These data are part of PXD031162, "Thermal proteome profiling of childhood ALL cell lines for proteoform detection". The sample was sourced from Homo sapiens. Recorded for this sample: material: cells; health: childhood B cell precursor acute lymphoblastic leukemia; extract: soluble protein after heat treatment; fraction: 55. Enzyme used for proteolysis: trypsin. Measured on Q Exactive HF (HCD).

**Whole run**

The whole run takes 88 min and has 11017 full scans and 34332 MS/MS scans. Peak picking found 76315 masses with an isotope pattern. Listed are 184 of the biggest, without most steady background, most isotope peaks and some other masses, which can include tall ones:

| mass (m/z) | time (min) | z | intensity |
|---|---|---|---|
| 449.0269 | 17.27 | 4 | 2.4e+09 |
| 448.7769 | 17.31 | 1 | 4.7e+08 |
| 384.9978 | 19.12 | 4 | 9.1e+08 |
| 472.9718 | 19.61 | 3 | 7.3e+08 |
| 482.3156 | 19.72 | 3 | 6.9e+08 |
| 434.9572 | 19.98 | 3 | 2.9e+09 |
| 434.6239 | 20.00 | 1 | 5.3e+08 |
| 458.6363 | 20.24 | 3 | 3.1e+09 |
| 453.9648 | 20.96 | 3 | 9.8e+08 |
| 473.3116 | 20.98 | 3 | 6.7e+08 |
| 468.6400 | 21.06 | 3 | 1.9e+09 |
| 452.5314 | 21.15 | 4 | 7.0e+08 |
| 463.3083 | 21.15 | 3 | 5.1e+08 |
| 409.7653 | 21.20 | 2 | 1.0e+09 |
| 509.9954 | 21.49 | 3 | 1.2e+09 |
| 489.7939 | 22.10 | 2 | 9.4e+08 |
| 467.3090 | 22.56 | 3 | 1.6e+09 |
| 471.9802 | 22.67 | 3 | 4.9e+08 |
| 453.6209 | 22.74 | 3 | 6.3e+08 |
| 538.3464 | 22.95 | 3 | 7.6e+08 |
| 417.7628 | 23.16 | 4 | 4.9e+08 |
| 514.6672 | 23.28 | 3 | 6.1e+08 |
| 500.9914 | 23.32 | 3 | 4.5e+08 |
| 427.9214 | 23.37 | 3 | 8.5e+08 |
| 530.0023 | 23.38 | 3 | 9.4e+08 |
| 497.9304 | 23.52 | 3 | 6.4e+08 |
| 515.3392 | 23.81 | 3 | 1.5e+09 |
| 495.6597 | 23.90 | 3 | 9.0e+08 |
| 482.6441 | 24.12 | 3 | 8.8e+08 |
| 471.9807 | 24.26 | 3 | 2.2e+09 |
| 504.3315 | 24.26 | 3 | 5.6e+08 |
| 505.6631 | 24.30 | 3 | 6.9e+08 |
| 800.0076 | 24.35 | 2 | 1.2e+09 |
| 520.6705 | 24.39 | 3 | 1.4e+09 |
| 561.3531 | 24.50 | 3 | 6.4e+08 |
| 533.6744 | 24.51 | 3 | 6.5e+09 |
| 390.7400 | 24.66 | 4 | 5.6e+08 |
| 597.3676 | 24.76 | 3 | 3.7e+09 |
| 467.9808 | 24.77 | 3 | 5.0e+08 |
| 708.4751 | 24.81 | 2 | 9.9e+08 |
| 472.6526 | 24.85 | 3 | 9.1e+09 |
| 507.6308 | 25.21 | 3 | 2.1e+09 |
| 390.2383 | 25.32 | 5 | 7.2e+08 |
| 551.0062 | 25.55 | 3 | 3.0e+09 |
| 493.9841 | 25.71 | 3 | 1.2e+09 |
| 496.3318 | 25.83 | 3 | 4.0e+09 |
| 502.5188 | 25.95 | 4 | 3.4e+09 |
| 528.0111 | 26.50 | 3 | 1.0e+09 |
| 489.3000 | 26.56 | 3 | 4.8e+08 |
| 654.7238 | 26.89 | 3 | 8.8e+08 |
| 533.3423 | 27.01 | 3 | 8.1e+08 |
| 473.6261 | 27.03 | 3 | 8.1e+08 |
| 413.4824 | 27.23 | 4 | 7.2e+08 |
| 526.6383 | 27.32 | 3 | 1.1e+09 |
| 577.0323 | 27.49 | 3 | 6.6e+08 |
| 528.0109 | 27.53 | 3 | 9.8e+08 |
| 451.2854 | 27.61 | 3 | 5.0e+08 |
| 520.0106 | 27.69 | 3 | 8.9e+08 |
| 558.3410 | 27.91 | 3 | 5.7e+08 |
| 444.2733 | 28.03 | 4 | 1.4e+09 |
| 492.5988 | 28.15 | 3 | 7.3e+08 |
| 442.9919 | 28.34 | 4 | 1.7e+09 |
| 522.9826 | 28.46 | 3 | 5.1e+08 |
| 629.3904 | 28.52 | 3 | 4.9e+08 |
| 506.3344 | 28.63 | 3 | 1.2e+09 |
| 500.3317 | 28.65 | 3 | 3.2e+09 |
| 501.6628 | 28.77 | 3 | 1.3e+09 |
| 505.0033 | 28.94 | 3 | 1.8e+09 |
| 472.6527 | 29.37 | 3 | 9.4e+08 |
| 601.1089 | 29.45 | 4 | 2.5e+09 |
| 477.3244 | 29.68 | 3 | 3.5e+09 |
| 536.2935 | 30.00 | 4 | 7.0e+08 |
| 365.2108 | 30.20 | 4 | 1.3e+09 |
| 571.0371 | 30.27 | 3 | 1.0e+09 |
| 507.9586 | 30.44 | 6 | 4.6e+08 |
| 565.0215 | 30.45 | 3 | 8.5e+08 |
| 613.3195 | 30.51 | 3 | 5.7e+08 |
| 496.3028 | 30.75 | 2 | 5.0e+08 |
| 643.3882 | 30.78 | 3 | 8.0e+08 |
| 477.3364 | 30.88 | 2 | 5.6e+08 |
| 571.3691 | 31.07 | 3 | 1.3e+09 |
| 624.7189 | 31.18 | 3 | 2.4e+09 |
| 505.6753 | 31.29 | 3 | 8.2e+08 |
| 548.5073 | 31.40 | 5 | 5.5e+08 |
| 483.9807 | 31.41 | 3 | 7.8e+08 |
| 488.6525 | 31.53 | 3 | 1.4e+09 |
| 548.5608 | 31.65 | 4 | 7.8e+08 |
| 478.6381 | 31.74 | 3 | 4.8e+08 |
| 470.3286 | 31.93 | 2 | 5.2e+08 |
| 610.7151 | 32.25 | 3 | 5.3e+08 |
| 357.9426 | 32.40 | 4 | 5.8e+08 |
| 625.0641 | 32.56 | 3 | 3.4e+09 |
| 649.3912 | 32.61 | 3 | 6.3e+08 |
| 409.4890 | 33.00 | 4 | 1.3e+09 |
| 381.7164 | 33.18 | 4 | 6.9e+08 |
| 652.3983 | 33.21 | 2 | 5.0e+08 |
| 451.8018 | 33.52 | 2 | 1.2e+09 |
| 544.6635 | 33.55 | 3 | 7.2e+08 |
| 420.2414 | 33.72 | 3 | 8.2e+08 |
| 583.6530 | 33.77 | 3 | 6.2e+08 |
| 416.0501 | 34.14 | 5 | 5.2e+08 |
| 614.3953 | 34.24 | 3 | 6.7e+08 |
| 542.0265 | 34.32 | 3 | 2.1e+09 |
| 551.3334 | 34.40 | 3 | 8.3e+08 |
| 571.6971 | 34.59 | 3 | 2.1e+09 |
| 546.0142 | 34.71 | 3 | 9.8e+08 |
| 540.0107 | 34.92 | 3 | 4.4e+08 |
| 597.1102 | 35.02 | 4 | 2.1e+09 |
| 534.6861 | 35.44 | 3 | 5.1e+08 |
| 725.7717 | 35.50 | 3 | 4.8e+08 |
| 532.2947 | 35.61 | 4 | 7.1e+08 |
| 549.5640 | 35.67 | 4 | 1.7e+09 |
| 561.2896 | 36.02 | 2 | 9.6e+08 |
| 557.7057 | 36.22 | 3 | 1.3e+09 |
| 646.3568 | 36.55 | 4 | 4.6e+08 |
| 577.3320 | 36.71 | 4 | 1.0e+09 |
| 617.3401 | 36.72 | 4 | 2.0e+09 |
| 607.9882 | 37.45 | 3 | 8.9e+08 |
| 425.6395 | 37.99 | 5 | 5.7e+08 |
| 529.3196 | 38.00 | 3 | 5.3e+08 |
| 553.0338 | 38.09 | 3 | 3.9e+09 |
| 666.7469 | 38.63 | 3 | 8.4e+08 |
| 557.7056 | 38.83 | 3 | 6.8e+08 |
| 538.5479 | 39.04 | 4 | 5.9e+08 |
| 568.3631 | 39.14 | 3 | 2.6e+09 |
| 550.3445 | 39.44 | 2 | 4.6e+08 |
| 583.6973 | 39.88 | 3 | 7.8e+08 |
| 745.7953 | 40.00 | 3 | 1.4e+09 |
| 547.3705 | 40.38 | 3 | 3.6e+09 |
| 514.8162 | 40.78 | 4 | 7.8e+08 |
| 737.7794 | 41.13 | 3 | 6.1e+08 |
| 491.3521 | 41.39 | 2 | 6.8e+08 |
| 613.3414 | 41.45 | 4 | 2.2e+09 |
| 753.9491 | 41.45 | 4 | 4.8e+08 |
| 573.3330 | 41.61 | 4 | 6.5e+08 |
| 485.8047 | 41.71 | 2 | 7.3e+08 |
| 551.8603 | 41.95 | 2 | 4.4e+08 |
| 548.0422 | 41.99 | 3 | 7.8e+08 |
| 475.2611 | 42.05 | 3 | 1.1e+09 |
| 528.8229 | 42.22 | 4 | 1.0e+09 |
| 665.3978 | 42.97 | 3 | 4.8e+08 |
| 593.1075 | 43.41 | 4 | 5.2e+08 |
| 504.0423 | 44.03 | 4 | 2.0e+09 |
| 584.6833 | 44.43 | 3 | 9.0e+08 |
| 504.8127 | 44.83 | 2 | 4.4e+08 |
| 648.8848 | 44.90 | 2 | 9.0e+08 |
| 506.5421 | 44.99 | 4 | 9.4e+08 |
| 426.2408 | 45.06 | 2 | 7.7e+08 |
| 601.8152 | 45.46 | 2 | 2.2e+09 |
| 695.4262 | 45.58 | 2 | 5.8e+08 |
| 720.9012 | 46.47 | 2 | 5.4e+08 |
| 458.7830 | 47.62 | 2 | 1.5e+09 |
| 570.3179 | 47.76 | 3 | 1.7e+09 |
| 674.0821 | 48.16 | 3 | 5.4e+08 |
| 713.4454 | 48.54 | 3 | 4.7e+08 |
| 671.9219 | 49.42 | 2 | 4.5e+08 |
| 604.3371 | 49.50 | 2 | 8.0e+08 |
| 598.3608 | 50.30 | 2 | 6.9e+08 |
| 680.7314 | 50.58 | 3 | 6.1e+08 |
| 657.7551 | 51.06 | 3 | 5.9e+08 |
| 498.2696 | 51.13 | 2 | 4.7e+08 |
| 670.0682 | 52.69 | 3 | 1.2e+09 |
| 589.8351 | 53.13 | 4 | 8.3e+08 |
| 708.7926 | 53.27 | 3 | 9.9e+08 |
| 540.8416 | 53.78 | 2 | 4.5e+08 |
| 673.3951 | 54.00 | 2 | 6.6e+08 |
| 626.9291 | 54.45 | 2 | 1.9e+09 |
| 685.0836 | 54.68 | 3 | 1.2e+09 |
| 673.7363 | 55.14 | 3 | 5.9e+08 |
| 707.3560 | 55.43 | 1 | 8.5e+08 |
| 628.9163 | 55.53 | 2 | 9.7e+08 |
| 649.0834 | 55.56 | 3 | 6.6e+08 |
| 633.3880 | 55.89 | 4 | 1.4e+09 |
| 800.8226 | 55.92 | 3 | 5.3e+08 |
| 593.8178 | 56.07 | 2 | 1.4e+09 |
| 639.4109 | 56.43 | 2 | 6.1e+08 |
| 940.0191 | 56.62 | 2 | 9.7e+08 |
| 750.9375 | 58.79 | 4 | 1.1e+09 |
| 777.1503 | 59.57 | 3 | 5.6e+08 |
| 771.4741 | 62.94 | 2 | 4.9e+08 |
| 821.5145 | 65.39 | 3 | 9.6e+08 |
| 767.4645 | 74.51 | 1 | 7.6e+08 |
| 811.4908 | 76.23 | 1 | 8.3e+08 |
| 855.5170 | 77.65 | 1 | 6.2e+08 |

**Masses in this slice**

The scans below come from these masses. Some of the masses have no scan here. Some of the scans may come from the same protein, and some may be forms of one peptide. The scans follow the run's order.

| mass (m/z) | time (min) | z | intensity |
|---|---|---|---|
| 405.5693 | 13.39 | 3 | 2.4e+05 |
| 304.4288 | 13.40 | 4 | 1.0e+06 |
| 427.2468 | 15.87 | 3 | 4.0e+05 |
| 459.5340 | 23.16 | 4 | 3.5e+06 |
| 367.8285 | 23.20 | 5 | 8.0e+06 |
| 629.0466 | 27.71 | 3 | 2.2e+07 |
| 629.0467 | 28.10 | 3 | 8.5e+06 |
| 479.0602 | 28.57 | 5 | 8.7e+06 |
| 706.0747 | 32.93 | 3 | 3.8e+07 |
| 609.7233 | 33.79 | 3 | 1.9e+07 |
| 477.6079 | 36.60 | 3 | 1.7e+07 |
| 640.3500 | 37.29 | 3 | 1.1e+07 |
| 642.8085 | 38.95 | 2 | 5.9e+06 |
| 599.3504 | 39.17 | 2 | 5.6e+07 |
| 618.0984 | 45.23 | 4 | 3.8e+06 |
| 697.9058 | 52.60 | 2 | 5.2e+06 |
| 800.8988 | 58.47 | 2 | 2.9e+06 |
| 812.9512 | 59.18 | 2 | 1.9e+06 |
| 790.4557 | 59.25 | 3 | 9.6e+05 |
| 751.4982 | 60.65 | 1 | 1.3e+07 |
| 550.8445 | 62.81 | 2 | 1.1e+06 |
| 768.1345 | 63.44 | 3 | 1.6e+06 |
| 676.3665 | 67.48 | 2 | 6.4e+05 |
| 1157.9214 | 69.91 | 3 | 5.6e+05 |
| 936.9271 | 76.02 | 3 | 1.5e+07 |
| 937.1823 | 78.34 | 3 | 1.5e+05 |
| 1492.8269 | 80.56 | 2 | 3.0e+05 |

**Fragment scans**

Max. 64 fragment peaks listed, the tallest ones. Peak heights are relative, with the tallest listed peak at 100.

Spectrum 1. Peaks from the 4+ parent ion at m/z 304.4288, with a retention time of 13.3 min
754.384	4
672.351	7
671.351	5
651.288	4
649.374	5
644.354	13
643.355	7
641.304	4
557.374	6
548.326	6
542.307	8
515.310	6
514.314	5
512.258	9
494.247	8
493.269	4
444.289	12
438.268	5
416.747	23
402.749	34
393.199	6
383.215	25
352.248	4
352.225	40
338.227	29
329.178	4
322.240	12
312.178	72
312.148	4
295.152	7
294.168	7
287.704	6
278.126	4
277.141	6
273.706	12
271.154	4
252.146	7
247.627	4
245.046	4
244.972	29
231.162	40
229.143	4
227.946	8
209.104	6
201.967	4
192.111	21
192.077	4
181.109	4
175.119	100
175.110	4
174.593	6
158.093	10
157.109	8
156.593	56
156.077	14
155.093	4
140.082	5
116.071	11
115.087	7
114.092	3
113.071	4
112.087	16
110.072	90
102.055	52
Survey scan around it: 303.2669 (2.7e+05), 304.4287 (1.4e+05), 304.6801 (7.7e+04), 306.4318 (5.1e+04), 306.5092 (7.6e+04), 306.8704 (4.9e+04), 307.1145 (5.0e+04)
Peak identities: y1 at 175.119; y2 at 312.178; y2++ at 156.593; y3 at 383.215; y3++ at 192.111; y4 at 512.258; y5 at 641.304; y6 at 754.384; b1++ at 231.162; b2++ at 287.704; b3++ at 352.225; b4++ at 416.747; y1-H2O at 157.109; y1-NH3 at 158.093; y2-H2O at 294.168; y2-NH3 at 295.152; y4-H2O at 494.247; y4-H2O++ at 247.627; y5-H2O++ at 312.148; b2-NH3 at 557.374; AH-CO internal at 181.109; AH internal at 209.104; imm. E at 102.055; imm. H at 110.072; imm. R-NH3 at 112.087
Call: [TMTpro]-RLEEAHR
Certainty: near certain
Next best: none
Source protein: Spectrin beta chain, non-erythrocytic 1 (SPTBN1, Q01082)

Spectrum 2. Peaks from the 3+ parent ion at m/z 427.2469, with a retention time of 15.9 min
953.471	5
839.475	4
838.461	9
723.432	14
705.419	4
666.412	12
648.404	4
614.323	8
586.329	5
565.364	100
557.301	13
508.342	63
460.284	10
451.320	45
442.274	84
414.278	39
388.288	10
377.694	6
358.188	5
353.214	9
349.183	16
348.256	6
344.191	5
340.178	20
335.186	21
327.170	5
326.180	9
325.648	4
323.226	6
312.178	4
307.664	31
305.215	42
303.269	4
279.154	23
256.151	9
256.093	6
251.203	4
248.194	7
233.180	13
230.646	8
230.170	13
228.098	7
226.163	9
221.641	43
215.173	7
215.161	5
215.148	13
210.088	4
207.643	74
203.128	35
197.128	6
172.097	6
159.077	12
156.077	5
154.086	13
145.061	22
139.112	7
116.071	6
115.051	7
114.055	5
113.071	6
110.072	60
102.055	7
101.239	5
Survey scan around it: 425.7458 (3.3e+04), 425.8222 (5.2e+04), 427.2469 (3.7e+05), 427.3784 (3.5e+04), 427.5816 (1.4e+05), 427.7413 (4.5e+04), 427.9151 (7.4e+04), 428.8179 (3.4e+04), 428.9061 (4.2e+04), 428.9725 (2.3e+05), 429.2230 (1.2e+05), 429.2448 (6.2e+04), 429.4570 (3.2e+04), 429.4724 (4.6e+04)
Peak identities: y1 at 451.320; y1++ at 226.163; y2 at 508.342; y3 at 565.364; y4 at 666.412; y5 at 723.432; y6 at 838.461; b1 at 442.274; b1++ at 221.641; b2 at 557.301; b2++ at 279.154; b3 at 614.323; b3++ at 307.664; b4++ at 358.188; y4-H2O at 648.404; y5-H2O at 705.419; y5-H2O++ at 353.214; b4-H2O++ at 349.183; b5-H2O++ at 377.694; a1 at 414.278; a3 at 586.329; GG internal at 115.051; GT internal at 159.077; imm. H at 110.072; tag ion at 305.215
Call: [TMTpro]-HN[Deamidated]GTGGK[TMTpro]
Certainty: near certain
Next best: none
Source protein: Peptidyl-prolyl cis-trans isomerase A (PPIA, P62937) (or a close relative)

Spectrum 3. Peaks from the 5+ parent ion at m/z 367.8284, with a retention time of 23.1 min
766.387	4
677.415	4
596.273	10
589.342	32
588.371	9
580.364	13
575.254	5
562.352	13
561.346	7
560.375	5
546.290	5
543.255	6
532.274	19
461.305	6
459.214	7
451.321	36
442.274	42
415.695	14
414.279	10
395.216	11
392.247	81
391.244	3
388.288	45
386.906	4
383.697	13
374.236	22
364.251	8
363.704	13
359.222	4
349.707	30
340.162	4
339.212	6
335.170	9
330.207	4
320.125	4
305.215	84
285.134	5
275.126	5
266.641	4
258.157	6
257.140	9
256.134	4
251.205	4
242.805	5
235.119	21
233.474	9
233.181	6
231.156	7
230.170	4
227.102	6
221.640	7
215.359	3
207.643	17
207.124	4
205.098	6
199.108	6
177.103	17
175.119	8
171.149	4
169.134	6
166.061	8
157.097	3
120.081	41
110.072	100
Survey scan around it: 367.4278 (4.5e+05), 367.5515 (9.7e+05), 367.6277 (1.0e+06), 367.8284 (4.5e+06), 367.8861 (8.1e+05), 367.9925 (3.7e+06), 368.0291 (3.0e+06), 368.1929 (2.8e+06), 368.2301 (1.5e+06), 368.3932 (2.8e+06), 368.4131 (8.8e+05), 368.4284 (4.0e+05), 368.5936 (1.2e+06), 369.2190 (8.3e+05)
Peak identities: y1 at 451.321; y2 at 580.364; y3 at 677.415; y3++ at 339.212; b1 at 442.274; b1++ at 221.640; b2 at 589.342; b3++ at 363.704; b3+++ at 242.805; b4+++ at 386.906; y2-H2O at 562.352; y3-H2O++ at 330.207; a1 at 414.279; a2 at 561.346; imm. H at 110.072; imm. F at 120.081; tag ion at 305.215
Call: [TMTpro]-HFHK[TMTpro]PEK[TMTpro]
Certainty: near certain
Next best: none
Source protein: DENN domain-containing protein 5A (DENND5A, Q6IQ26) (or a close relative)

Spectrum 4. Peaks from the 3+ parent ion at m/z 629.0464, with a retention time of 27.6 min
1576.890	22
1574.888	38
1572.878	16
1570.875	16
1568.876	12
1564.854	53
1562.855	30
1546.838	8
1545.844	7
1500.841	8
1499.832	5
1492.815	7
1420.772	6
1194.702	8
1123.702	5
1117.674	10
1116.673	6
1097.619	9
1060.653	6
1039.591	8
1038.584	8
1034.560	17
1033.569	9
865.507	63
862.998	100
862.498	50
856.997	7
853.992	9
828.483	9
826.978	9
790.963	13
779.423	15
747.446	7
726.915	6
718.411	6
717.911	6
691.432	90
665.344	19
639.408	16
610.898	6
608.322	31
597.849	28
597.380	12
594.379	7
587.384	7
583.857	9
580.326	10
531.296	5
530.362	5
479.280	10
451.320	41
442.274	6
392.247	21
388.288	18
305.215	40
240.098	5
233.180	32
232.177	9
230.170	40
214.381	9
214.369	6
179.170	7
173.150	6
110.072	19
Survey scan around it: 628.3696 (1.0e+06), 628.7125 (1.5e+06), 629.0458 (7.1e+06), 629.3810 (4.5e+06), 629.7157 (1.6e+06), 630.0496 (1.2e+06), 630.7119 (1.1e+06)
Peak identities: y1 at 451.320; y2 at 594.379; y3 at 691.432; y5++ at 610.898; y6++ at 639.408; y8++ at 747.446; b1 at 392.247; b2 at 479.280; b3 at 608.322; b4 at 665.344; b6 at 1194.702; b6++ at 597.849; b8++ at 717.911; a3 at 580.326; GPK[TMTpro] internal at 587.384; tag ion at 305.215; b8++ iso1 at 718.411
Call: [TMTpro]-SSEGPK[TMTpro]PE[Methyl]K[TMTpro]
Certainty: very likely
Next best: none
Source protein: Protein PRRC2C (PRRC2C, Q9Y520)

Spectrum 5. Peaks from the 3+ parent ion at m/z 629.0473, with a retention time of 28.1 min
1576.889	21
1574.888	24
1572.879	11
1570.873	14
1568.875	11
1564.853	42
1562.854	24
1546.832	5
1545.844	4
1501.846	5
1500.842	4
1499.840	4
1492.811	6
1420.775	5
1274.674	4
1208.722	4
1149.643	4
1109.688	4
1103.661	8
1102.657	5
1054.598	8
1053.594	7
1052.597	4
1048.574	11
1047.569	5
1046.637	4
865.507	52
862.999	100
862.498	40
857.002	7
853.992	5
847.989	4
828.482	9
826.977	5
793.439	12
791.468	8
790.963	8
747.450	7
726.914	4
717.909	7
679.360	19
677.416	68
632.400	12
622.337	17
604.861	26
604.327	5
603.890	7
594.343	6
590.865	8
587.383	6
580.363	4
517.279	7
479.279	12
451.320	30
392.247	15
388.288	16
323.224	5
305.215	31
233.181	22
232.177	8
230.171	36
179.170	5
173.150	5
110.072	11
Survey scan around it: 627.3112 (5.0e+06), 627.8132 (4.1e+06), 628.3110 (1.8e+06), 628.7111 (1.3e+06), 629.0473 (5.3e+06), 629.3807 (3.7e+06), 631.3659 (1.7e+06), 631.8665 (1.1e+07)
The same precursor as scan 4. A modification may sit on another residue here, which would move the fragments between the two sites. Shared peaks include that scan's b1, b2, b8++, y1 and y8++.
Peak identities: y1 at 451.320; y2 at 580.363; y3 at 677.416; y5++ at 603.890; y6++ at 632.400; y8++ at 747.450; b1 at 392.247; b2 at 479.279; b3 at 622.337; b4 at 679.360; b6 at 1208.722; b6++ at 604.861; b8++ at 717.909; b3-H2O at 604.327; a3 at 594.343; GPK[TMTpro] internal at 587.383; tag ion at 305.215
Call: [TMTpro]-SSE[Methyl]GPK[TMTpro]PEK[TMTpro]
Certainty: very likely
Next best: none
Source protein: Protein PRRC2C (PRRC2C, Q9Y520)

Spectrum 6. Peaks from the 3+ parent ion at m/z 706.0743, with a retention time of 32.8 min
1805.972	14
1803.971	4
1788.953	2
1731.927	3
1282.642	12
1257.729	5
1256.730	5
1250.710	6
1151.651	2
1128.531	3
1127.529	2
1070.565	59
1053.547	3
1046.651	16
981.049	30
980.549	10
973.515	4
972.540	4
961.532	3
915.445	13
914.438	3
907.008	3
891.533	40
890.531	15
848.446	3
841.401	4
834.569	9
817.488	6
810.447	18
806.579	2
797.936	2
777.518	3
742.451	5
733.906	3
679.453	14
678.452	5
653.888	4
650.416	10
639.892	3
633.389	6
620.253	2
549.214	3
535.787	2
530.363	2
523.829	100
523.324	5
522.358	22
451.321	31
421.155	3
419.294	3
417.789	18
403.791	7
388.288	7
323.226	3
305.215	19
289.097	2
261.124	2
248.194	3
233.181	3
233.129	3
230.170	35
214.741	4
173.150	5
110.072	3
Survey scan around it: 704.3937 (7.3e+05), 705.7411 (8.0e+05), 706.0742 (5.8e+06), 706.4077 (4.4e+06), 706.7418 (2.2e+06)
Peak identities: y1 at 451.321; y2 at 522.358; y3 at 650.416; y4 at 810.447; y5 at 973.515; y6 at 1070.565; y6++ at 535.787; y8 at 1282.642; b2 at 834.569; b2++ at 417.789; b4 at 1046.651; b4++ at 523.829; b6++ at 653.888; b7++ at 733.906; b8++ at 797.936; y3-NH3 at 633.389; y6-NH3 at 1053.547; a2 at 806.579; PY-CO internal at 233.129; PY internal at 261.124; C[Carbamidomethyl]Q internal at 289.097; PYC[Carbamidomethyl] internal at 421.155; K[TMTpro]P internal at 530.363; PYC[Carbamidomethyl]Q internal at 549.214; PYC[Carbamidomethyl]QA internal at 620.253; tag ion at 305.215
Call: [TMTpro]-PK[TMTpro]PDPYC[Carbamidomethyl]QAK[TMTpro]
Certainty: near certain
Next best: none
Source protein: Bis(monoacylglycero)phosphate synthase CLN5 (CLN5, O75503)

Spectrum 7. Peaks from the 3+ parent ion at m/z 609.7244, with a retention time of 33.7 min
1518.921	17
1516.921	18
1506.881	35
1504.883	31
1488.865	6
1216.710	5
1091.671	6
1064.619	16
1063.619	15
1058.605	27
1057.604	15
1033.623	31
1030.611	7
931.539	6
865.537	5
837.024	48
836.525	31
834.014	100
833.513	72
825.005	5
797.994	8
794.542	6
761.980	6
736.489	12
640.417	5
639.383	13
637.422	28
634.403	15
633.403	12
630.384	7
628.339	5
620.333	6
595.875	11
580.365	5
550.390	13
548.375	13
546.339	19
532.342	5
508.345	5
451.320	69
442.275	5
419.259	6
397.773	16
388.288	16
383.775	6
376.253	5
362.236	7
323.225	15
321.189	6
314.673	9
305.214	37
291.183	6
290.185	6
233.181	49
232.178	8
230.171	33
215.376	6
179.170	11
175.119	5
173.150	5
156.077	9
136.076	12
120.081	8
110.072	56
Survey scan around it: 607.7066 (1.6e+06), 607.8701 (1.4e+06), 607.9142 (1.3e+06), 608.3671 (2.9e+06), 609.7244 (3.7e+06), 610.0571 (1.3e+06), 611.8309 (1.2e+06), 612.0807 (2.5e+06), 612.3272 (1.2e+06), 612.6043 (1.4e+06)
Peak identities: y1 at 451.320; y2 at 550.390; y3 at 637.422; y4 at 736.489; y5 at 865.537; y7 at 1033.623; b1 at 362.236; b2 at 794.542; b2++ at 397.773; b5 at 1091.671; b5++ at 546.339; b6++ at 595.875; b7-H2O++ at 630.384; tag ion at 305.214
Call: [TMTpro]-GK[TMTpro]PAEVSVK[TMTpro]
Certainty: near certain
Next best: none
Source protein: Rap guanine nucleotide exchange factor 1 (RAPGEF1, Q13905)

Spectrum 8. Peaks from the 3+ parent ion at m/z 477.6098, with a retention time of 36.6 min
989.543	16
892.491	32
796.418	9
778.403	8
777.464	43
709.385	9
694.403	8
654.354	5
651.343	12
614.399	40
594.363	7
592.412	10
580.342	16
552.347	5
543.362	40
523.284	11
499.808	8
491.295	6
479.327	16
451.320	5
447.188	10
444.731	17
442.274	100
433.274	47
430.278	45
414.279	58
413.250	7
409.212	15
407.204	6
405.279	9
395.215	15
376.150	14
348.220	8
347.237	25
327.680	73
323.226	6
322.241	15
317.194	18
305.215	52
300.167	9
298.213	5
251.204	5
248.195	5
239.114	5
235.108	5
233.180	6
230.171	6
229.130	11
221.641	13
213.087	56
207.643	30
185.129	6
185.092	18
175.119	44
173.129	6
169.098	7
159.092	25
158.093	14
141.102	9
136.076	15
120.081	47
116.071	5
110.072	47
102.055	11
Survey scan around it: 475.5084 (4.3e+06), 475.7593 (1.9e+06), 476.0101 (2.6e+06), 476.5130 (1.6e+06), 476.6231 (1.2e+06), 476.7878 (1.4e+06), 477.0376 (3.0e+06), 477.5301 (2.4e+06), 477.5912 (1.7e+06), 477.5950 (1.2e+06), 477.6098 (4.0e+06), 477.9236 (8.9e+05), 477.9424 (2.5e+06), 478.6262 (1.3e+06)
Peak identities: y1 at 175.119; y3 at 317.194; y4 at 430.278; y5 at 543.362; y6 at 614.399; y7 at 777.464; y8 at 892.491; y9 at 989.543; b1 at 442.274; b1++ at 221.641; b3 at 654.354; b3++ at 327.680; b4++ at 409.212; b5++ at 444.731; y1-NH3 at 158.093; y2-NH3 at 229.130; y3-NH3 at 300.167; y4-NH3 at 413.250; a1 at 414.279; PD-CO internal at 185.092; AI internal at 185.129; PD internal at 213.087; YA internal at 235.108; AIL internal at 298.213; PDY internal at 376.150; PDYA internal at 447.188; imm. H at 110.072; imm. Y at 136.076; tag ion at 305.215
Call: [TMTpro]-HPDYAILAAR
Certainty: near certain
Next best: none
Source protein: Ribonucleoside-diphosphate reductase large subunit (RRM1, P23921)

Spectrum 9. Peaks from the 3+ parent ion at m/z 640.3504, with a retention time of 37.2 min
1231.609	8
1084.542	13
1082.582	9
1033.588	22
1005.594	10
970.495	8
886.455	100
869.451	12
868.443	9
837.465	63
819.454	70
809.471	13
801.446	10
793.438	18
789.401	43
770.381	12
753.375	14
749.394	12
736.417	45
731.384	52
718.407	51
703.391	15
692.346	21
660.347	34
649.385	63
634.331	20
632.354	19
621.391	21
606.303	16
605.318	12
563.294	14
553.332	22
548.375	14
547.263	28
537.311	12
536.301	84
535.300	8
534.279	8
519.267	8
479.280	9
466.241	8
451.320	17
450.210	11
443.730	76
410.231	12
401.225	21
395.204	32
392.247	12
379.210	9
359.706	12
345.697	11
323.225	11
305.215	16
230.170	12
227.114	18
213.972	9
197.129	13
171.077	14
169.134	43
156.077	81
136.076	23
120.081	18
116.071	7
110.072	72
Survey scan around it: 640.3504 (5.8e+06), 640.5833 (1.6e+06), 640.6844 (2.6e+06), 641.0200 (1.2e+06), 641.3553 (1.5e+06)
Peak identities: y1 at 156.077; y2 at 227.114; y5 at 534.279; y6 at 605.318; y7 at 692.346; y8 at 789.401; y8++ at 395.204; y9 at 886.455; y9++ at 443.730; y11 at 1082.582; b1 at 392.247; b2 at 479.280; b3 at 536.301; b4 at 649.385; b5 at 736.417; b6 at 837.465; b8 at 1033.588; y9-H2O at 868.443; b5-H2O at 718.407; b6-H2O at 819.454; a4 at 621.391; a6 at 809.471; a8 at 1005.594; PV-CO internal at 169.134; PV internal at 197.129; AGHL internal at 379.210; PSAGH internal at 450.210; PPSAGH internal at 547.263; PSAGHL internal at 563.294; imm. H at 110.072; tag ion at 305.215
Call: [TMTpro]-SSGLSTPVPPSAGHLAH
Certainty: near certain
Next best: none
Source protein: KN motif and ankyrin repeat domain-containing protein 2 (KANK2, Q63ZY3)

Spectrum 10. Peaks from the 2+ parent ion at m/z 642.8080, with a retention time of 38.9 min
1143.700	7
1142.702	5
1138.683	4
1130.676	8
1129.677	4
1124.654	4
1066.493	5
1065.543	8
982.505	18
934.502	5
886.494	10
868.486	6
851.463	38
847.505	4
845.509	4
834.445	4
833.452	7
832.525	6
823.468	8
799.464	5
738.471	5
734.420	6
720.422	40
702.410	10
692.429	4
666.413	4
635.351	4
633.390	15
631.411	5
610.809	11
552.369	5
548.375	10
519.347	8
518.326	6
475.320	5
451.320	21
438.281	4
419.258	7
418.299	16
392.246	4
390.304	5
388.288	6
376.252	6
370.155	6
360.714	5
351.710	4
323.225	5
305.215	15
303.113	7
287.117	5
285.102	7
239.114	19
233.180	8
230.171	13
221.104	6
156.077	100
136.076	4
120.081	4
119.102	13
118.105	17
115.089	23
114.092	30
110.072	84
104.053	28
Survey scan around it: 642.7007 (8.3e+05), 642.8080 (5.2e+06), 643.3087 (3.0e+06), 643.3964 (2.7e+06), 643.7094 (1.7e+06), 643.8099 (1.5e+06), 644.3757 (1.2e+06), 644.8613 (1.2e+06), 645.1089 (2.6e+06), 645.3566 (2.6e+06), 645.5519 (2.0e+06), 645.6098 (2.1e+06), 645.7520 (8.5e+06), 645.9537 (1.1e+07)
Peak identities: y1 at 156.077; y2 at 303.113; b1 at 418.299; b2 at 519.347; b3 at 633.390; b4 at 720.422; b5 at 851.463; b6 at 982.505; y2-CH4SO at 239.114; y2-H2O at 285.102; y3-CH4SO at 370.155; b4-H2O at 702.410; b5-H2O at 833.452; b5-NH3 at 834.445; b7-CH4SO at 1065.543; a1 at 390.304; a4 at 692.429; a5 at 823.468; p-CH4SO++ at 610.809; imm. M at 104.053; imm. H at 110.072; tag ion at 305.215
Call: [TMTpro]-LTNSMMM[Oxidation]H
Certainty: near certain
Next best: none
Source protein: Small ribosomal subunit protein uS7 (RPS5, P46782)

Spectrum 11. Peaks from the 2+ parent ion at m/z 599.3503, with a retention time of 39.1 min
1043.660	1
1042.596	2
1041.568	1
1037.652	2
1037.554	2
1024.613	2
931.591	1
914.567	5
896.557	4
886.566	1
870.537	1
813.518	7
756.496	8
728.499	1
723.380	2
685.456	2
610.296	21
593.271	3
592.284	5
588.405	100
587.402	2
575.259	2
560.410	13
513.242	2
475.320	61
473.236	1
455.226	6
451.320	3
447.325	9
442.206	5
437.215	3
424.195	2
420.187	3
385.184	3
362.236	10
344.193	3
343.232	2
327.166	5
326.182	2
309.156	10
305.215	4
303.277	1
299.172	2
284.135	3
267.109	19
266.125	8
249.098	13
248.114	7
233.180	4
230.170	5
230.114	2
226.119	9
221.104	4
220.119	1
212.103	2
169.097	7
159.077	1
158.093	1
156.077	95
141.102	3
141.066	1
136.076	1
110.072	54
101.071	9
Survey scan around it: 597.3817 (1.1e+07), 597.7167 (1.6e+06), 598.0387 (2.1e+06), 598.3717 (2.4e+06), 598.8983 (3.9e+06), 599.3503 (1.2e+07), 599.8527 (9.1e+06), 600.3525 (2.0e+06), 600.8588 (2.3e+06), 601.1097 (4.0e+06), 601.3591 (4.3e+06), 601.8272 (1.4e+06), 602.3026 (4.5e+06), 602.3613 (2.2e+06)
Peak identities: y1 at 156.077; y2 at 284.135; y3 at 385.184; y4 at 442.206; y5 at 513.242; y6 at 610.296; y7 at 723.380; b1 at 362.236; b2 at 475.320; b3 at 588.405; b4 at 685.456; b5 at 756.496; b6 at 813.518; b7 at 914.567; y2-H2O at 266.125; y2-NH3 at 267.109; y4-H2O at 424.195; y6-H2O at 592.284; y6-NH3 at 593.271; b7-H2O at 896.557; b8-H2O at 1024.613; a2 at 447.325; a3 at 560.410; a5 at 728.499; a7 at 886.566; GT-H2O internal at 141.066; PA-CO internal at 141.102; GT internal at 159.077; PA internal at 169.097; TQ-H2O internal at 212.103; PAG internal at 226.119; TQ internal at 230.114; PAGT internal at 327.166; PAGTQ internal at 455.226; imm. Q at 101.071; imm. H at 110.072; tag ion at 305.215
Call: [TMTpro]-GLIPAGTQH
Certainty: near certain
Next best: none
Source protein: Protein PRRC2C (PRRC2C, Q9Y520)

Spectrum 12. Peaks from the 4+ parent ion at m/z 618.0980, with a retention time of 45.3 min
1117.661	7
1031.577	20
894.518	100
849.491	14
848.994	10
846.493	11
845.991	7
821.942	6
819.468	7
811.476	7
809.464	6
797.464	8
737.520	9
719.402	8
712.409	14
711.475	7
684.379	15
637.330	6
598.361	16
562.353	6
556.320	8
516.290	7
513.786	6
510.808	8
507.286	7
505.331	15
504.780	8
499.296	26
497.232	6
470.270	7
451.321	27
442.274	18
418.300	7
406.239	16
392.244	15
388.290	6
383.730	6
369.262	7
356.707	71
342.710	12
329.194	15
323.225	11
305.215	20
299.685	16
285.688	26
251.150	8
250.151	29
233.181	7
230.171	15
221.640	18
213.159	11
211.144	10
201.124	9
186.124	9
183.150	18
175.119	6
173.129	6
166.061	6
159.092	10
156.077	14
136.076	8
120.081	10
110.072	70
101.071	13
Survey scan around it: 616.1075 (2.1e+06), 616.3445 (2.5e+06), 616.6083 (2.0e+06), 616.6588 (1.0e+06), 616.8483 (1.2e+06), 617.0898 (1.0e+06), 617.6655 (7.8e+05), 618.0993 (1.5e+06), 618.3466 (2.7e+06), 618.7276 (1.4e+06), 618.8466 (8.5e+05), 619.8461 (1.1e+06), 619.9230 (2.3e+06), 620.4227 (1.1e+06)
Peak identities: y1 at 175.119; y3 at 329.194; y5 at 556.320; y6 at 684.379; y7 at 797.464; y8 at 894.518; y9 at 1031.577; y9++ at 516.290; b1 at 442.274; b1++ at 221.640; b2 at 499.296; b2++ at 250.151; b3 at 598.361; b3++ at 299.685; b4 at 712.409; b4++ at 356.707; b5 at 811.476; b5++ at 406.239; b6++ at 470.270; b7++ at 513.786; b7-H2O++ at 504.780; SI-CO internal at 173.129; PI-CO internal at 183.150; SI internal at 201.124; PI internal at 211.144; IH internal at 251.150; imm. Q at 101.071; imm. H at 110.072; tag ion at 305.215
Call: [TMTpro]-HGVNVQSIADIHPIQVQPGR
Certainty: near certain
Next best: none
Source protein: Phosphorylase b kinase regulatory subunit alpha, liver isoform (PHKA2, P46019)

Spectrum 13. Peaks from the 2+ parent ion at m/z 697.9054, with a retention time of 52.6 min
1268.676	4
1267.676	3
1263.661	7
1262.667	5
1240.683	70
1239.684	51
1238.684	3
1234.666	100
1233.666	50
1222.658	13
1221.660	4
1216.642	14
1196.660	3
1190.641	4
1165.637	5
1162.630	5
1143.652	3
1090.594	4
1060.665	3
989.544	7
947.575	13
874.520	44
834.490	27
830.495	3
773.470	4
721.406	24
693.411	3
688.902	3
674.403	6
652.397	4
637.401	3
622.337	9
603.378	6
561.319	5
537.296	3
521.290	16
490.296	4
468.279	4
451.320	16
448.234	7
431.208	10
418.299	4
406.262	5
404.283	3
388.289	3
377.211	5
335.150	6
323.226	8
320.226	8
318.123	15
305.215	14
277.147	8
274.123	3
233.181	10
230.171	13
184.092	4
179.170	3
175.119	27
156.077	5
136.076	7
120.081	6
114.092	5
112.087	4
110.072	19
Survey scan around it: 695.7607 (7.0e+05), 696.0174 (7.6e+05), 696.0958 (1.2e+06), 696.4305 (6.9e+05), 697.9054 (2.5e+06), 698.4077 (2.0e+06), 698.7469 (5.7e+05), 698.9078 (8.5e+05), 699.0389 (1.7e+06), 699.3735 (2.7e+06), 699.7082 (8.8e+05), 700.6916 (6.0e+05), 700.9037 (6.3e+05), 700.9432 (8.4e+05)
Peak identities: y1 at 175.119; y2 at 335.150; y3 at 448.234; y4 at 561.319; y5 at 674.403; y6 at 773.470; y7 at 874.520; y8 at 989.544; b1 at 406.262; b2 at 521.290; b3 at 622.337; b4 at 721.406; b5 at 834.490; b6 at 947.575; b7 at 1060.665; y2-NH3 at 318.123; y3-NH3 at 431.208; a4 at 693.411; p-H2O++ at 688.902; imm. R-NH3 at 112.087; tag ion at 305.215
Call: [TMTpro]-TDTVLILC[Carbamidomethyl]R
Certainty: near certain
Next best: none
Source protein: Calcyclin-binding protein (CACYBP, Q9HB71)

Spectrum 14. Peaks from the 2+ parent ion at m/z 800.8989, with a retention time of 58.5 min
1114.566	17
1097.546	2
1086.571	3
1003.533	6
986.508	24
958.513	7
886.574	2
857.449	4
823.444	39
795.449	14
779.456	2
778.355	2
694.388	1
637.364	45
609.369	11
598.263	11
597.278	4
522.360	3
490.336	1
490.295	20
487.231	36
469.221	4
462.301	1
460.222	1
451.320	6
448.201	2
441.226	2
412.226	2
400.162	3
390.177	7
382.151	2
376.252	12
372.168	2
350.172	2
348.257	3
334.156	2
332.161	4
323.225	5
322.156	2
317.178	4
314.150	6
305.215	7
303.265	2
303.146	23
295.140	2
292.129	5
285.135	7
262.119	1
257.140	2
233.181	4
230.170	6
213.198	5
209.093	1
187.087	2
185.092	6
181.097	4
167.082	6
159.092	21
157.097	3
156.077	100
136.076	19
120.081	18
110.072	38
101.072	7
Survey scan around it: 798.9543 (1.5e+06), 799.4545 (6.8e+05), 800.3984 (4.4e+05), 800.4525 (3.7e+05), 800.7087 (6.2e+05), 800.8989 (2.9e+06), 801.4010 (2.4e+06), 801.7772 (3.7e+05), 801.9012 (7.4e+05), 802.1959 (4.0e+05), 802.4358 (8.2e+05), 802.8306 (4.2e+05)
Peak identities: y1 at 156.077; y2 at 303.146; y3 at 390.177; y4 at 487.231; y6 at 778.355; b1 at 376.252; b2 at 490.295; b3 at 637.364; b4 at 823.444; b5 at 986.508; b6 at 1114.566; y2-H2O at 285.135; y3-H2O at 372.168; y4-H2O at 469.221; y5-H2O at 597.278; y5-NH3 at 598.263; b6-NH3 at 1097.546; a1 at 348.257; a2 at 462.301; a3 at 609.369; a4 at 795.449; a5 at 958.513; a6 at 1086.571; PS-CO internal at 157.097; PS-H2O internal at 167.082; PS internal at 185.092; NF internal at 262.119; YQ internal at 292.129; PSF-H2O internal at 314.150; PSF internal at 332.161; FW internal at 334.156; NFW internal at 448.201; QPSF internal at 460.222; imm. Q at 101.072; imm. H at 110.072; imm. F at 120.081; imm. Y at 136.076; imm. W at 159.092; tag ion at 305.215
Call: [TMTpro]-ANFWYQPSFH
Certainty: near certain
Next best: none
Source protein: Histone-arginine methyltransferase CARM1 (CARM1, Q86X55)

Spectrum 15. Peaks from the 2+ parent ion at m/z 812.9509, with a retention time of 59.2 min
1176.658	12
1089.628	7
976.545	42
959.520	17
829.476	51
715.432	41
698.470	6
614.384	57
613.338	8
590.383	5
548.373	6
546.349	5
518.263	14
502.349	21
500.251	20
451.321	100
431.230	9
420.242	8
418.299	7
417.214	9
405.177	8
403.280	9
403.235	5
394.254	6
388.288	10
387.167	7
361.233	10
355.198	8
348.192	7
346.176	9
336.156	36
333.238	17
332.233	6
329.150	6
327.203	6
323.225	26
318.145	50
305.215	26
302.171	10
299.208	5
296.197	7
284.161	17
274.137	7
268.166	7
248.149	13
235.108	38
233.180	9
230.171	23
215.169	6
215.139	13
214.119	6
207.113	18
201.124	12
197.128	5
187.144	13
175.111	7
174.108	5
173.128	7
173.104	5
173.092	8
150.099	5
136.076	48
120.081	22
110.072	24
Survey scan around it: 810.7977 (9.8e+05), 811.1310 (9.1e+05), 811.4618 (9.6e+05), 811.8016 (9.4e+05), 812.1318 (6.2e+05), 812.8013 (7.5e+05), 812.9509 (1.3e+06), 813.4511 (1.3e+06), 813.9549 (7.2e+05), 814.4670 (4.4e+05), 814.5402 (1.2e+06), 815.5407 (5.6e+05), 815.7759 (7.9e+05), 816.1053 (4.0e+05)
Peak identities: y1 at 451.321; y2 at 614.384; y3 at 715.432; y4 at 829.476; y5 at 976.545; y6 at 1089.628; y7 at 1176.658; b2 at 235.108; b3 at 336.156; y5-NH3 at 959.520; b3-H2O at 318.145; b4-H2O at 431.230; b5-H2O at 518.263; a2 at 207.113; AT internal at 173.092; LS-CO internal at 173.128; TL-CO internal at 187.144; TL-H2O internal at 197.128; LS internal at 201.124; TL internal at 215.139; TLS-H2O internal at 284.161; TLS internal at 302.171; SLF internal at 348.192; imm. F at 120.081; imm. Y at 136.076; tag ion at 305.215
Call: YATLSLFNTYK[TMTpro]
Certainty: near certain
Next best: none
Source protein: Protein PRRC2C (PRRC2C, Q9Y520)

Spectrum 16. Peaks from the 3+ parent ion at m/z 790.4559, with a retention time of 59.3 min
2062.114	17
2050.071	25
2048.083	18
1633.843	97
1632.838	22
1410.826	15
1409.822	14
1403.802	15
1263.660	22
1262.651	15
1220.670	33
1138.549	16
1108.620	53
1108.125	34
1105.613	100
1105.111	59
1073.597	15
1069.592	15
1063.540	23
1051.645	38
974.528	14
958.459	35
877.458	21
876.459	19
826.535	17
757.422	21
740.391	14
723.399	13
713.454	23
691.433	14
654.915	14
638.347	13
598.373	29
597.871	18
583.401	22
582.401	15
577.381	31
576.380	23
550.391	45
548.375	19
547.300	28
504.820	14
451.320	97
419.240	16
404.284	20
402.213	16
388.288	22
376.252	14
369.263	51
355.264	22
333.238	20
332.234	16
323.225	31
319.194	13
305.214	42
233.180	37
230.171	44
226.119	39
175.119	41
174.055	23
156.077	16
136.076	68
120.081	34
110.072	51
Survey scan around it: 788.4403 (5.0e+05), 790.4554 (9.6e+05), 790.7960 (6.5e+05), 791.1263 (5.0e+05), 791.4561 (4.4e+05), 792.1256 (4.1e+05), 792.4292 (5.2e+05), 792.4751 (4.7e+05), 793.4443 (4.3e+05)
Peak identities: y1 at 175.119; y3 at 419.240; y4 at 547.300; y7 at 876.459; y10 at 1262.651; y14 at 1632.838; b1++ at 369.263; b4++ at 504.820; b6++ at 597.871; y3-NH3 at 402.213; imm. F at 120.081; tag ion at 305.214; y7 iso1 at 877.458; y10 iso1 at 1263.660
Call: [TMTpro]-K[TMTpro]PSSVSLWSLEQPFR
Certainty: very likely
Next best: none
Source protein: Phosphatidylinositol 4,5-bisphosphate 3-kinase catalytic subunit delta isoform (PIK3CD, O00329)

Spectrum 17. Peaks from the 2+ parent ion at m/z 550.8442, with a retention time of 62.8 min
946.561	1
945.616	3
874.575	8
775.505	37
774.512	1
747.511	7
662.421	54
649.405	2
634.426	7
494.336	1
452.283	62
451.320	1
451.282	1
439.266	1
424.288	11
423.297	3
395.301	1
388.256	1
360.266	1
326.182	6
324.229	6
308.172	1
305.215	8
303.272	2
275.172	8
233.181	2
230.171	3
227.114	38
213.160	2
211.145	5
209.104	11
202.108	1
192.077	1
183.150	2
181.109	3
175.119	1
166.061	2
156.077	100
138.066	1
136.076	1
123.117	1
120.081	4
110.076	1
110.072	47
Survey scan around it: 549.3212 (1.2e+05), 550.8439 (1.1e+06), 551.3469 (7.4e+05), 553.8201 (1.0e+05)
Peak identities: y1 at 156.077; y2 at 227.114; y3 at 326.182; y4 at 439.266; y6 at 649.405; b1 at 452.283; b3 at 662.421; b4 at 775.505; b5 at 874.575; b6 at 945.616; y1-H2O at 138.066; y2-H2O at 209.104; y3-H2O at 308.172; a1 at 424.288; a3 at 634.426; a4 at 747.511; PL-CO internal at 183.150; PL internal at 211.145; LV internal at 213.160; PLL internal at 324.229; PLLV internal at 423.297; PLLVA internal at 494.336; imm. H at 110.072; imm. F at 120.081; tag ion at 305.215
Call: [TMTpro]-FPLLVAH
Certainty: very likely
Next best: none
Source protein: E3 ubiquitin-protein ligase MYCBP2 (MYCBP2, O75592)

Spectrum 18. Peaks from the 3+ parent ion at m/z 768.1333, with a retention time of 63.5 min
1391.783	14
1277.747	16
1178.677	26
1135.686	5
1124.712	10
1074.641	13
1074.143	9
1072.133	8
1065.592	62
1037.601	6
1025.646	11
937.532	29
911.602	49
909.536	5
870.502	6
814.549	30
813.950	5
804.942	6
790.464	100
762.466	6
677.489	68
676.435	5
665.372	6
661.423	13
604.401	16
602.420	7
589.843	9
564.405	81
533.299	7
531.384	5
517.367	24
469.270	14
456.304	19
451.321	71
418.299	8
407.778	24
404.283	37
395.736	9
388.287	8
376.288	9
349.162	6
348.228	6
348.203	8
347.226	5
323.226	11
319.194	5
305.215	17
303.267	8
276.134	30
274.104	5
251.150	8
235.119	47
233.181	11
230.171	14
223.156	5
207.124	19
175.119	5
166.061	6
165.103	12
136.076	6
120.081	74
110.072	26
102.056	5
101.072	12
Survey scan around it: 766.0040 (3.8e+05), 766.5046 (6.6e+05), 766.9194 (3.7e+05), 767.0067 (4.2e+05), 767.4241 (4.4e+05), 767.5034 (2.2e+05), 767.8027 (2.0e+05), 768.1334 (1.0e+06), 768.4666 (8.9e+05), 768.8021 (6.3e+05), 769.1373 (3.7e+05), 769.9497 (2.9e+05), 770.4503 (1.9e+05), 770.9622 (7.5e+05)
Peak identities: y1 at 451.321; y2 at 564.405; y3 at 677.489; y4 at 814.549; y4++ at 407.778; y5 at 911.602; y5++ at 456.304; y6 at 1025.646; y7 at 1124.712; b1 at 404.283; b2 at 517.367; b3 at 604.401; b4 at 661.423; b5 at 790.464; b6 at 937.532; b7 at 1065.592; b8 at 1178.677; b9 at 1277.747; b10 at 1391.783; b12-NH3++ at 804.942; a1 at 376.288; a5 at 762.466; a6 at 909.536; a7 at 1037.601; PH-CO internal at 207.124; HL-CO internal at 223.156; PH internal at 235.119; HL internal at 251.150; SGE internal at 274.104; FQ internal at 276.134; PHL internal at 348.203; NPH internal at 349.162; imm. Q at 101.072; imm. E at 102.056; imm. H at 110.072; imm. F at 120.081; tag ion at 305.215
Call: [TMTpro]-VLSGEFQIVNPHLLK[TMTpro]
Certainty: near certain
Next best: none
Source protein: Ribonucleoside-diphosphate reductase large subunit (RRM1, P23921)

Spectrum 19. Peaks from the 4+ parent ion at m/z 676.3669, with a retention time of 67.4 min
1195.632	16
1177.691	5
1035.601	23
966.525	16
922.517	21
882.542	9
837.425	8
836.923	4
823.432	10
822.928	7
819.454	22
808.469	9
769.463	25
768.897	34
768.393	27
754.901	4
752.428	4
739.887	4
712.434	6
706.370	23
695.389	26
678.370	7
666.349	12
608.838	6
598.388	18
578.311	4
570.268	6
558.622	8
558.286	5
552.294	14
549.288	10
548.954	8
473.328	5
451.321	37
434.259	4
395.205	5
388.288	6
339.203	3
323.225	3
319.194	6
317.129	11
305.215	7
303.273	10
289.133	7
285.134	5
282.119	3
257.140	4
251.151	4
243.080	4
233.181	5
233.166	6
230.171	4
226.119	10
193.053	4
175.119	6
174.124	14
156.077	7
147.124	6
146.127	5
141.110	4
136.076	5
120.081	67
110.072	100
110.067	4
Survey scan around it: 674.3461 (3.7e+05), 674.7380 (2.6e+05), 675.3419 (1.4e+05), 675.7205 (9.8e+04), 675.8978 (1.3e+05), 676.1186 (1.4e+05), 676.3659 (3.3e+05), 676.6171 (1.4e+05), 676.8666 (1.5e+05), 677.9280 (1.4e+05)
Peak identities: y1 at 451.321; y2 at 598.388; y3 at 712.434; y4 at 769.463; y5 at 882.542; b1 at 434.259; b3 at 578.311; b4 at 706.370; b5 at 819.454; b6 at 966.525; b7++ at 552.294; b8++ at 608.838; b9++ at 666.349; b10++ at 739.887; b11++ at 768.393; b12++ at 836.923; b12+++ at 558.286; y4-NH3 at 752.428; HI internal at 251.151; FH-CO internal at 257.140; FH internal at 285.134; imm. H at 110.072; imm. F at 120.081; tag ion at 305.215; b12+++ iso1 at 558.622; b11++ iso1 at 768.897; b12++ iso1 at 837.425
Call: [TMTpro]-ESGQLFHIDFGHFLGNFK[TMTpro] at M+1
Certainty: near certain
Next best: none
Source protein: Phosphatidylinositol 4,5-bisphosphate 3-kinase catalytic subunit delta isoform (PIK3CD, O00329)

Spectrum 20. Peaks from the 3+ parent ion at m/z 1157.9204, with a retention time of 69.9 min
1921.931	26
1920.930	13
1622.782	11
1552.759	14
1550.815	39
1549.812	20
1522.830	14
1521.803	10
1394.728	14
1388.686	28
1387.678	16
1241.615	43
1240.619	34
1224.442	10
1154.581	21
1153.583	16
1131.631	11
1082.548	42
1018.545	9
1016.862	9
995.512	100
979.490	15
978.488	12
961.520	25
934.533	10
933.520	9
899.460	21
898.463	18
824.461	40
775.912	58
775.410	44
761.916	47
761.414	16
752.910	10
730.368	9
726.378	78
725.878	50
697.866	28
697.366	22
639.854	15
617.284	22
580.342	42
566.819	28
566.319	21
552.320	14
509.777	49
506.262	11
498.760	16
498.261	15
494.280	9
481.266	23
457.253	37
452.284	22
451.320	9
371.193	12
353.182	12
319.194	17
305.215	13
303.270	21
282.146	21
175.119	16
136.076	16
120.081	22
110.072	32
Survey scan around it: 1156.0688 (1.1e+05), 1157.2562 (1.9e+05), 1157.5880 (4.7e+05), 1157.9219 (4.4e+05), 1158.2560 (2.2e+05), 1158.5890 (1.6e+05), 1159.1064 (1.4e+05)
Peak identities: y1 at 175.119; y4 at 457.253; y5 at 617.284; y6 at 730.368; y8 at 898.463; y9 at 995.512; y9++ at 498.261; y10 at 1082.548; y11 at 1153.583; y12 at 1240.619; y13 at 1387.678; y18 at 1920.930; b1 at 452.284; b2 at 580.342; b4 at 824.461; b5 at 961.520; b5++ at 481.266; b6 at 1018.545; b6++ at 509.777; b7 at 1131.631; b7++ at 566.319; b8++ at 639.854; b9++ at 697.366; b10++ at 725.878; b11 at 1549.812; b11++ at 775.410; y9-NH3 at 978.488; SPP internal at 282.146; ASPP internal at 353.182; PTTA internal at 371.193; imm. H at 110.072; imm. F at 120.081; imm. Y at 136.076; tag ion at 305.215; y9++ iso1 at 498.760; b7++ iso1 at 566.819; b9++ iso1 at 697.866; b10++ iso1 at 726.378; b11++ iso1 at 775.912; y8 iso1 at 899.460; y9-NH3 iso1 at 979.490; y11 iso1 at 1154.581; y12 iso1 at 1241.615; y13 iso1 at 1388.686; b11 iso1 at 1550.815; y18 iso1 at 1921.931
Call: [TMTpro]-FQPFHGLFDGVPTTAYFSASPPALC[Carbamidomethyl]PQGR at M+2
Certainty: near certain
Next best: none
Source protein: 5'-3' exonuclease PLD4 (PLD4, Q96BZ4)

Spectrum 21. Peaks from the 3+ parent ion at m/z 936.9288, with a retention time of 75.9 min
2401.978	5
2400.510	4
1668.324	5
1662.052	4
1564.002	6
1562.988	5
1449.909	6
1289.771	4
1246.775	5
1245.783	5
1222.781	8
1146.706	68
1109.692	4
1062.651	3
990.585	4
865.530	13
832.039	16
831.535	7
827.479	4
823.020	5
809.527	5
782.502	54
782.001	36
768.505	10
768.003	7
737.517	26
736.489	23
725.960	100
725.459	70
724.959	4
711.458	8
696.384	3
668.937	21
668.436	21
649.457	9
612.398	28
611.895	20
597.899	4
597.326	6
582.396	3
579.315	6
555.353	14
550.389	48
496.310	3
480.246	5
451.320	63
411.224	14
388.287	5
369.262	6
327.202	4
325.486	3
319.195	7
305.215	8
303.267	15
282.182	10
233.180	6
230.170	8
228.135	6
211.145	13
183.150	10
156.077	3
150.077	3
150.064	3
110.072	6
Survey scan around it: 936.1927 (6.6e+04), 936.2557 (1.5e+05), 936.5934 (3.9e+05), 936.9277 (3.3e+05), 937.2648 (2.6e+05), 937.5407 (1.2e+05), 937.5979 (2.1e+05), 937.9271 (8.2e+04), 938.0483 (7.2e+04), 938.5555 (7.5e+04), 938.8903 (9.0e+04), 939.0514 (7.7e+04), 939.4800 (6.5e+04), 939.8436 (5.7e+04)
Peak identities: y1 at 451.320; y2 at 550.389; y3 at 649.457; y4 at 736.489; y5 at 865.530; y8 at 1146.706; y9 at 1245.783; b1 at 737.517; b1++ at 369.262; b5 at 1109.692; b5++ at 555.353; b6 at 1222.781; b6++ at 611.895; b7++ at 668.436; b8 at 1449.909; b8++ at 725.459; b9 at 1562.988; b9++ at 782.001; b10 at 1662.052; b10++ at 831.535; b10-NH3++ at 823.020; PL-CO internal at 183.150; PL internal at 211.145; LN internal at 228.135; PLA internal at 282.182; NLV internal at 327.202; PLAE internal at 411.224; PLAESV internal at 597.326; tag ion at 305.215; b6++ iso1 at 612.398; b7++ iso1 at 668.937; b8++ iso1 at 725.960; b9++ iso1 at 782.502; b10++ iso1 at 832.039; b9 iso1 at 1564.002
Call: [TMTpro]-K[TMTpro]PFGAILNLVPLAESVVK[TMTpro] at M+1
Certainty: near certain
Next best: none
Source protein: Thymidine kinase, cytosolic (TK1, P04183)

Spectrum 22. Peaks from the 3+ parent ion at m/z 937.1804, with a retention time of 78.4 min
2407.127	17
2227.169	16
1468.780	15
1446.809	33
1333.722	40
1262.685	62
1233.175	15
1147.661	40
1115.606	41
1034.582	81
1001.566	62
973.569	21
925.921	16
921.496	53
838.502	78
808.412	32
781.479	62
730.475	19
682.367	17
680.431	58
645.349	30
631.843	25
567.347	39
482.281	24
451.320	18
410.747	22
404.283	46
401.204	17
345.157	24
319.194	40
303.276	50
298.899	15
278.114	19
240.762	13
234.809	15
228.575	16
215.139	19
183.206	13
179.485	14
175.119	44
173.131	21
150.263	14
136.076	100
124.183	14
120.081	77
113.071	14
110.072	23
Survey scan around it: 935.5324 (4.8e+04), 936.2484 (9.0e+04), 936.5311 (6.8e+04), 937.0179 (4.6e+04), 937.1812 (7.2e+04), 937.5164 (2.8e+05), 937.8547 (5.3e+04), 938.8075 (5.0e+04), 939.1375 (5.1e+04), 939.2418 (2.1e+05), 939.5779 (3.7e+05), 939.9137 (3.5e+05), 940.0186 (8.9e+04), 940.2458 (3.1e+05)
Peak identities: y1 at 175.119; y4 at 482.281; y5 at 645.349; y6 at 808.412; y7 at 921.496; y8 at 1034.582; y9 at 1147.661; y10++ at 631.843; y11 at 1333.722; y12 at 1446.809; b1 at 404.283; b2 at 567.347; b3 at 680.431; b4 at 781.479; b5 at 838.502; b6 at 1001.566; b7 at 1115.606; b8 at 1262.685; a6 at 973.569; LT internal at 215.139; YN internal at 278.114; TLAD internal at 401.204; imm. H at 110.072; imm. F at 120.081; imm. Y at 136.076
Call: [TMTpro]-VYLTGYNFTLADILLYYGLHR
Certainty: near certain
Next best: none
Source protein: Eukaryotic translation elongation factor 1 epsilon-1 (EEF1E1, O43324)

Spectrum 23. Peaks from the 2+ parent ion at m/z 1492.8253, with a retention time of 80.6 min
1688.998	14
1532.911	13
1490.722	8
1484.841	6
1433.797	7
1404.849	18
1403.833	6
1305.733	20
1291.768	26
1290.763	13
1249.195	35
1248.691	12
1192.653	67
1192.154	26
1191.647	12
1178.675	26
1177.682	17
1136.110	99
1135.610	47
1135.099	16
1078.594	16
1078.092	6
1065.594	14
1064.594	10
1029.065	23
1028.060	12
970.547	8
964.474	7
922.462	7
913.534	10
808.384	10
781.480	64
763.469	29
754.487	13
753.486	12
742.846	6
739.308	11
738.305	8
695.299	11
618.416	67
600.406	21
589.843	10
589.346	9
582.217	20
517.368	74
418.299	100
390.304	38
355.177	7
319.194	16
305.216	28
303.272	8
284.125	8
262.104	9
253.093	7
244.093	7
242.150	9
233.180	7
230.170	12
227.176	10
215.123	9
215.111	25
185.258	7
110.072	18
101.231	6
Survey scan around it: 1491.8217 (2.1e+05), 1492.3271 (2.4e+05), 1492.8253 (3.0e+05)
Peak identities: y2 at 262.104; b1 at 418.299; b2 at 517.368; b3 at 618.416; b4 at 781.480; b7 at 1064.594; b8 at 1177.682; b9 at 1290.763; b10 at 1403.833; b11 at 1532.911; b13 at 1688.998; b14++ at 913.534; b17++ at 1078.092; b18++ at 1135.610; b19++ at 1192.154; b20++ at 1248.691; y2-H2O at 244.093; b3-H2O at 600.406; b4-H2O at 763.469; a1 at 390.304; a4 at 753.486; LL internal at 227.176; LQ internal at 242.150; HD internal at 253.093; PGE internal at 284.125; imm. H at 110.072; tag ion at 305.216; a4 iso1 at 754.487; b7 iso1 at 1065.594; b17++ iso1 at 1078.594; b18++ iso1 at 1136.110; b19++ iso1 at 1192.653; b20++ iso1 at 1249.195; b9 iso1 at 1291.768
Call: [TMTpro]-IVTYPGELLLQ[Deamidated]GVHDDVDIILLQD at M+1
Certainty: likely
Next best: [TMTpro]-IVTYPGELLLQGVHDDVDIILLQD at M+2 (long shot)
Source protein: Costars family protein ABRACL (ABRACL, Q9P1F3)

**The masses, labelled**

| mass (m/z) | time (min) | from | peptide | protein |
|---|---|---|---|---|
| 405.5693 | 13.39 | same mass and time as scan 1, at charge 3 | [TMTpro]-RLEEAHR | SPTBN1 |
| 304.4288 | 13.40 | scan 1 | [TMTpro]-RLEEAHR | SPTBN1 |
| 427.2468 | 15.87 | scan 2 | [TMTpro]-HN[Deamidated]GTGGK[TMTpro] | PPIA (or a close relative) |
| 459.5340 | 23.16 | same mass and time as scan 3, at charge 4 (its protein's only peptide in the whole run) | [TMTpro]-HFHK[TMTpro]PEK[TMTpro] | DENND5A (or a close relative) (rests on one peptide) |
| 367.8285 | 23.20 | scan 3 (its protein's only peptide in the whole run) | [TMTpro]-HFHK[TMTpro]PEK[TMTpro] | DENND5A (or a close relative) (rests on one peptide) |
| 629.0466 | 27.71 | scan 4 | [TMTpro]-SSEGPK[TMTpro]PE[Methyl]K[TMTpro] | PRRC2C |
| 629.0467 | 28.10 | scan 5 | [TMTpro]-SSE[Methyl]GPK[TMTpro]PEK[TMTpro] | PRRC2C |
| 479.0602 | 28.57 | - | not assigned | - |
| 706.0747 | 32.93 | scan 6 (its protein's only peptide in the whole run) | [TMTpro]-PK[TMTpro]PDPYC[Carbamidomethyl]QAK[TMTpro] | CLN5 (rests on one peptide) |
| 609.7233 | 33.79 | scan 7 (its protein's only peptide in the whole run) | [TMTpro]-GK[TMTpro]PAEVSVK[TMTpro] | RAPGEF1 (rests on one peptide) |
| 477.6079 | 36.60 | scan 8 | [TMTpro]-HPDYAILAAR | RRM1 |
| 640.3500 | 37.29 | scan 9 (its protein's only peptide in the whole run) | [TMTpro]-SSGLSTPVPPSAGHLAH | KANK2 (rests on one peptide) |
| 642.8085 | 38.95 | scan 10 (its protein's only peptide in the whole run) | [TMTpro]-LTNSMMM[Oxidation]H | RPS5 (rests on one peptide) |
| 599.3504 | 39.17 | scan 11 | [TMTpro]-GLIPAGTQH | PRRC2C |
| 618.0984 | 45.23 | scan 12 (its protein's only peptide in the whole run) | [TMTpro]-HGVNVQSIADIHPIQVQPGR | PHKA2 (rests on one peptide) |
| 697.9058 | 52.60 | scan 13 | [TMTpro]-TDTVLILC[Carbamidomethyl]R | CACYBP |
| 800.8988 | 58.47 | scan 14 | [TMTpro]-ANFWYQPSFH | CARM1 |
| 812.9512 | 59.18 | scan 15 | YATLSLFNTYK[TMTpro] | PRRC2C |
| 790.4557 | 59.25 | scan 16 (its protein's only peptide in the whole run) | [TMTpro]-K[TMTpro]PSSVSLWSLEQPFR | PIK3CD (rests on one peptide) |
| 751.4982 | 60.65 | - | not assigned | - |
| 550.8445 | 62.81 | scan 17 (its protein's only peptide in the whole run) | [TMTpro]-FPLLVAH | MYCBP2 (rests on one peptide) |
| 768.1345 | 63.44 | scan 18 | [TMTpro]-VLSGEFQIVNPHLLK[TMTpro] | RRM1 |
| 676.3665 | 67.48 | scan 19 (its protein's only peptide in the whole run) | [TMTpro]-ESGQLFHIDFGHFLGNFK[TMTpro] at M+1 | PIK3CD (rests on one peptide) |
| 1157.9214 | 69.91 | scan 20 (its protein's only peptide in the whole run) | [TMTpro]-FQPFHGLFDGVPTTAYFSASPPALC[Carbamidomethyl]PQGR at M+2 | PLD4 (rests on one peptide) |
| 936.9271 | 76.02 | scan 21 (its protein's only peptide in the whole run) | [TMTpro]-K[TMTpro]PFGAILNLVPLAESVVK[TMTpro] at M+1 | TK1 (rests on one peptide) |
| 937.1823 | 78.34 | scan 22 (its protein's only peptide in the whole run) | [TMTpro]-VYLTGYNFTLADILLYYGLHR | EEF1E1 (rests on one peptide) |
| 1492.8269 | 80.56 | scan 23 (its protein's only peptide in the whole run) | [TMTpro]-IVTYPGELLLQ[Deamidated]GVHDDVDIILLQD at M+1 (uncertain) | ABRACL (rests on one peptide) |

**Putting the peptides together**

- Scans 4, 5, 11 and 15: 3 peptides of Protein PRRC2C (PRRC2C, Q9Y520). These scans cover residues 17-27, 975-983 and 2638-2646 of its 2896 residues.
- Scans 8 and 18: 2 peptides of Ribonucleoside-diphosphate reductase large subunit (RRM1, P23921). These scans cover residues 71-80 and 629-643 of its 792 residues.
- Scans 16 and 19: 2 peptides of Phosphatidylinositol 4,5-bisphosphate 3-kinase catalytic subunit delta isoform (PIK3CD, O00329). These scans cover residues 310-324 and 903-920 of its 1044 residues.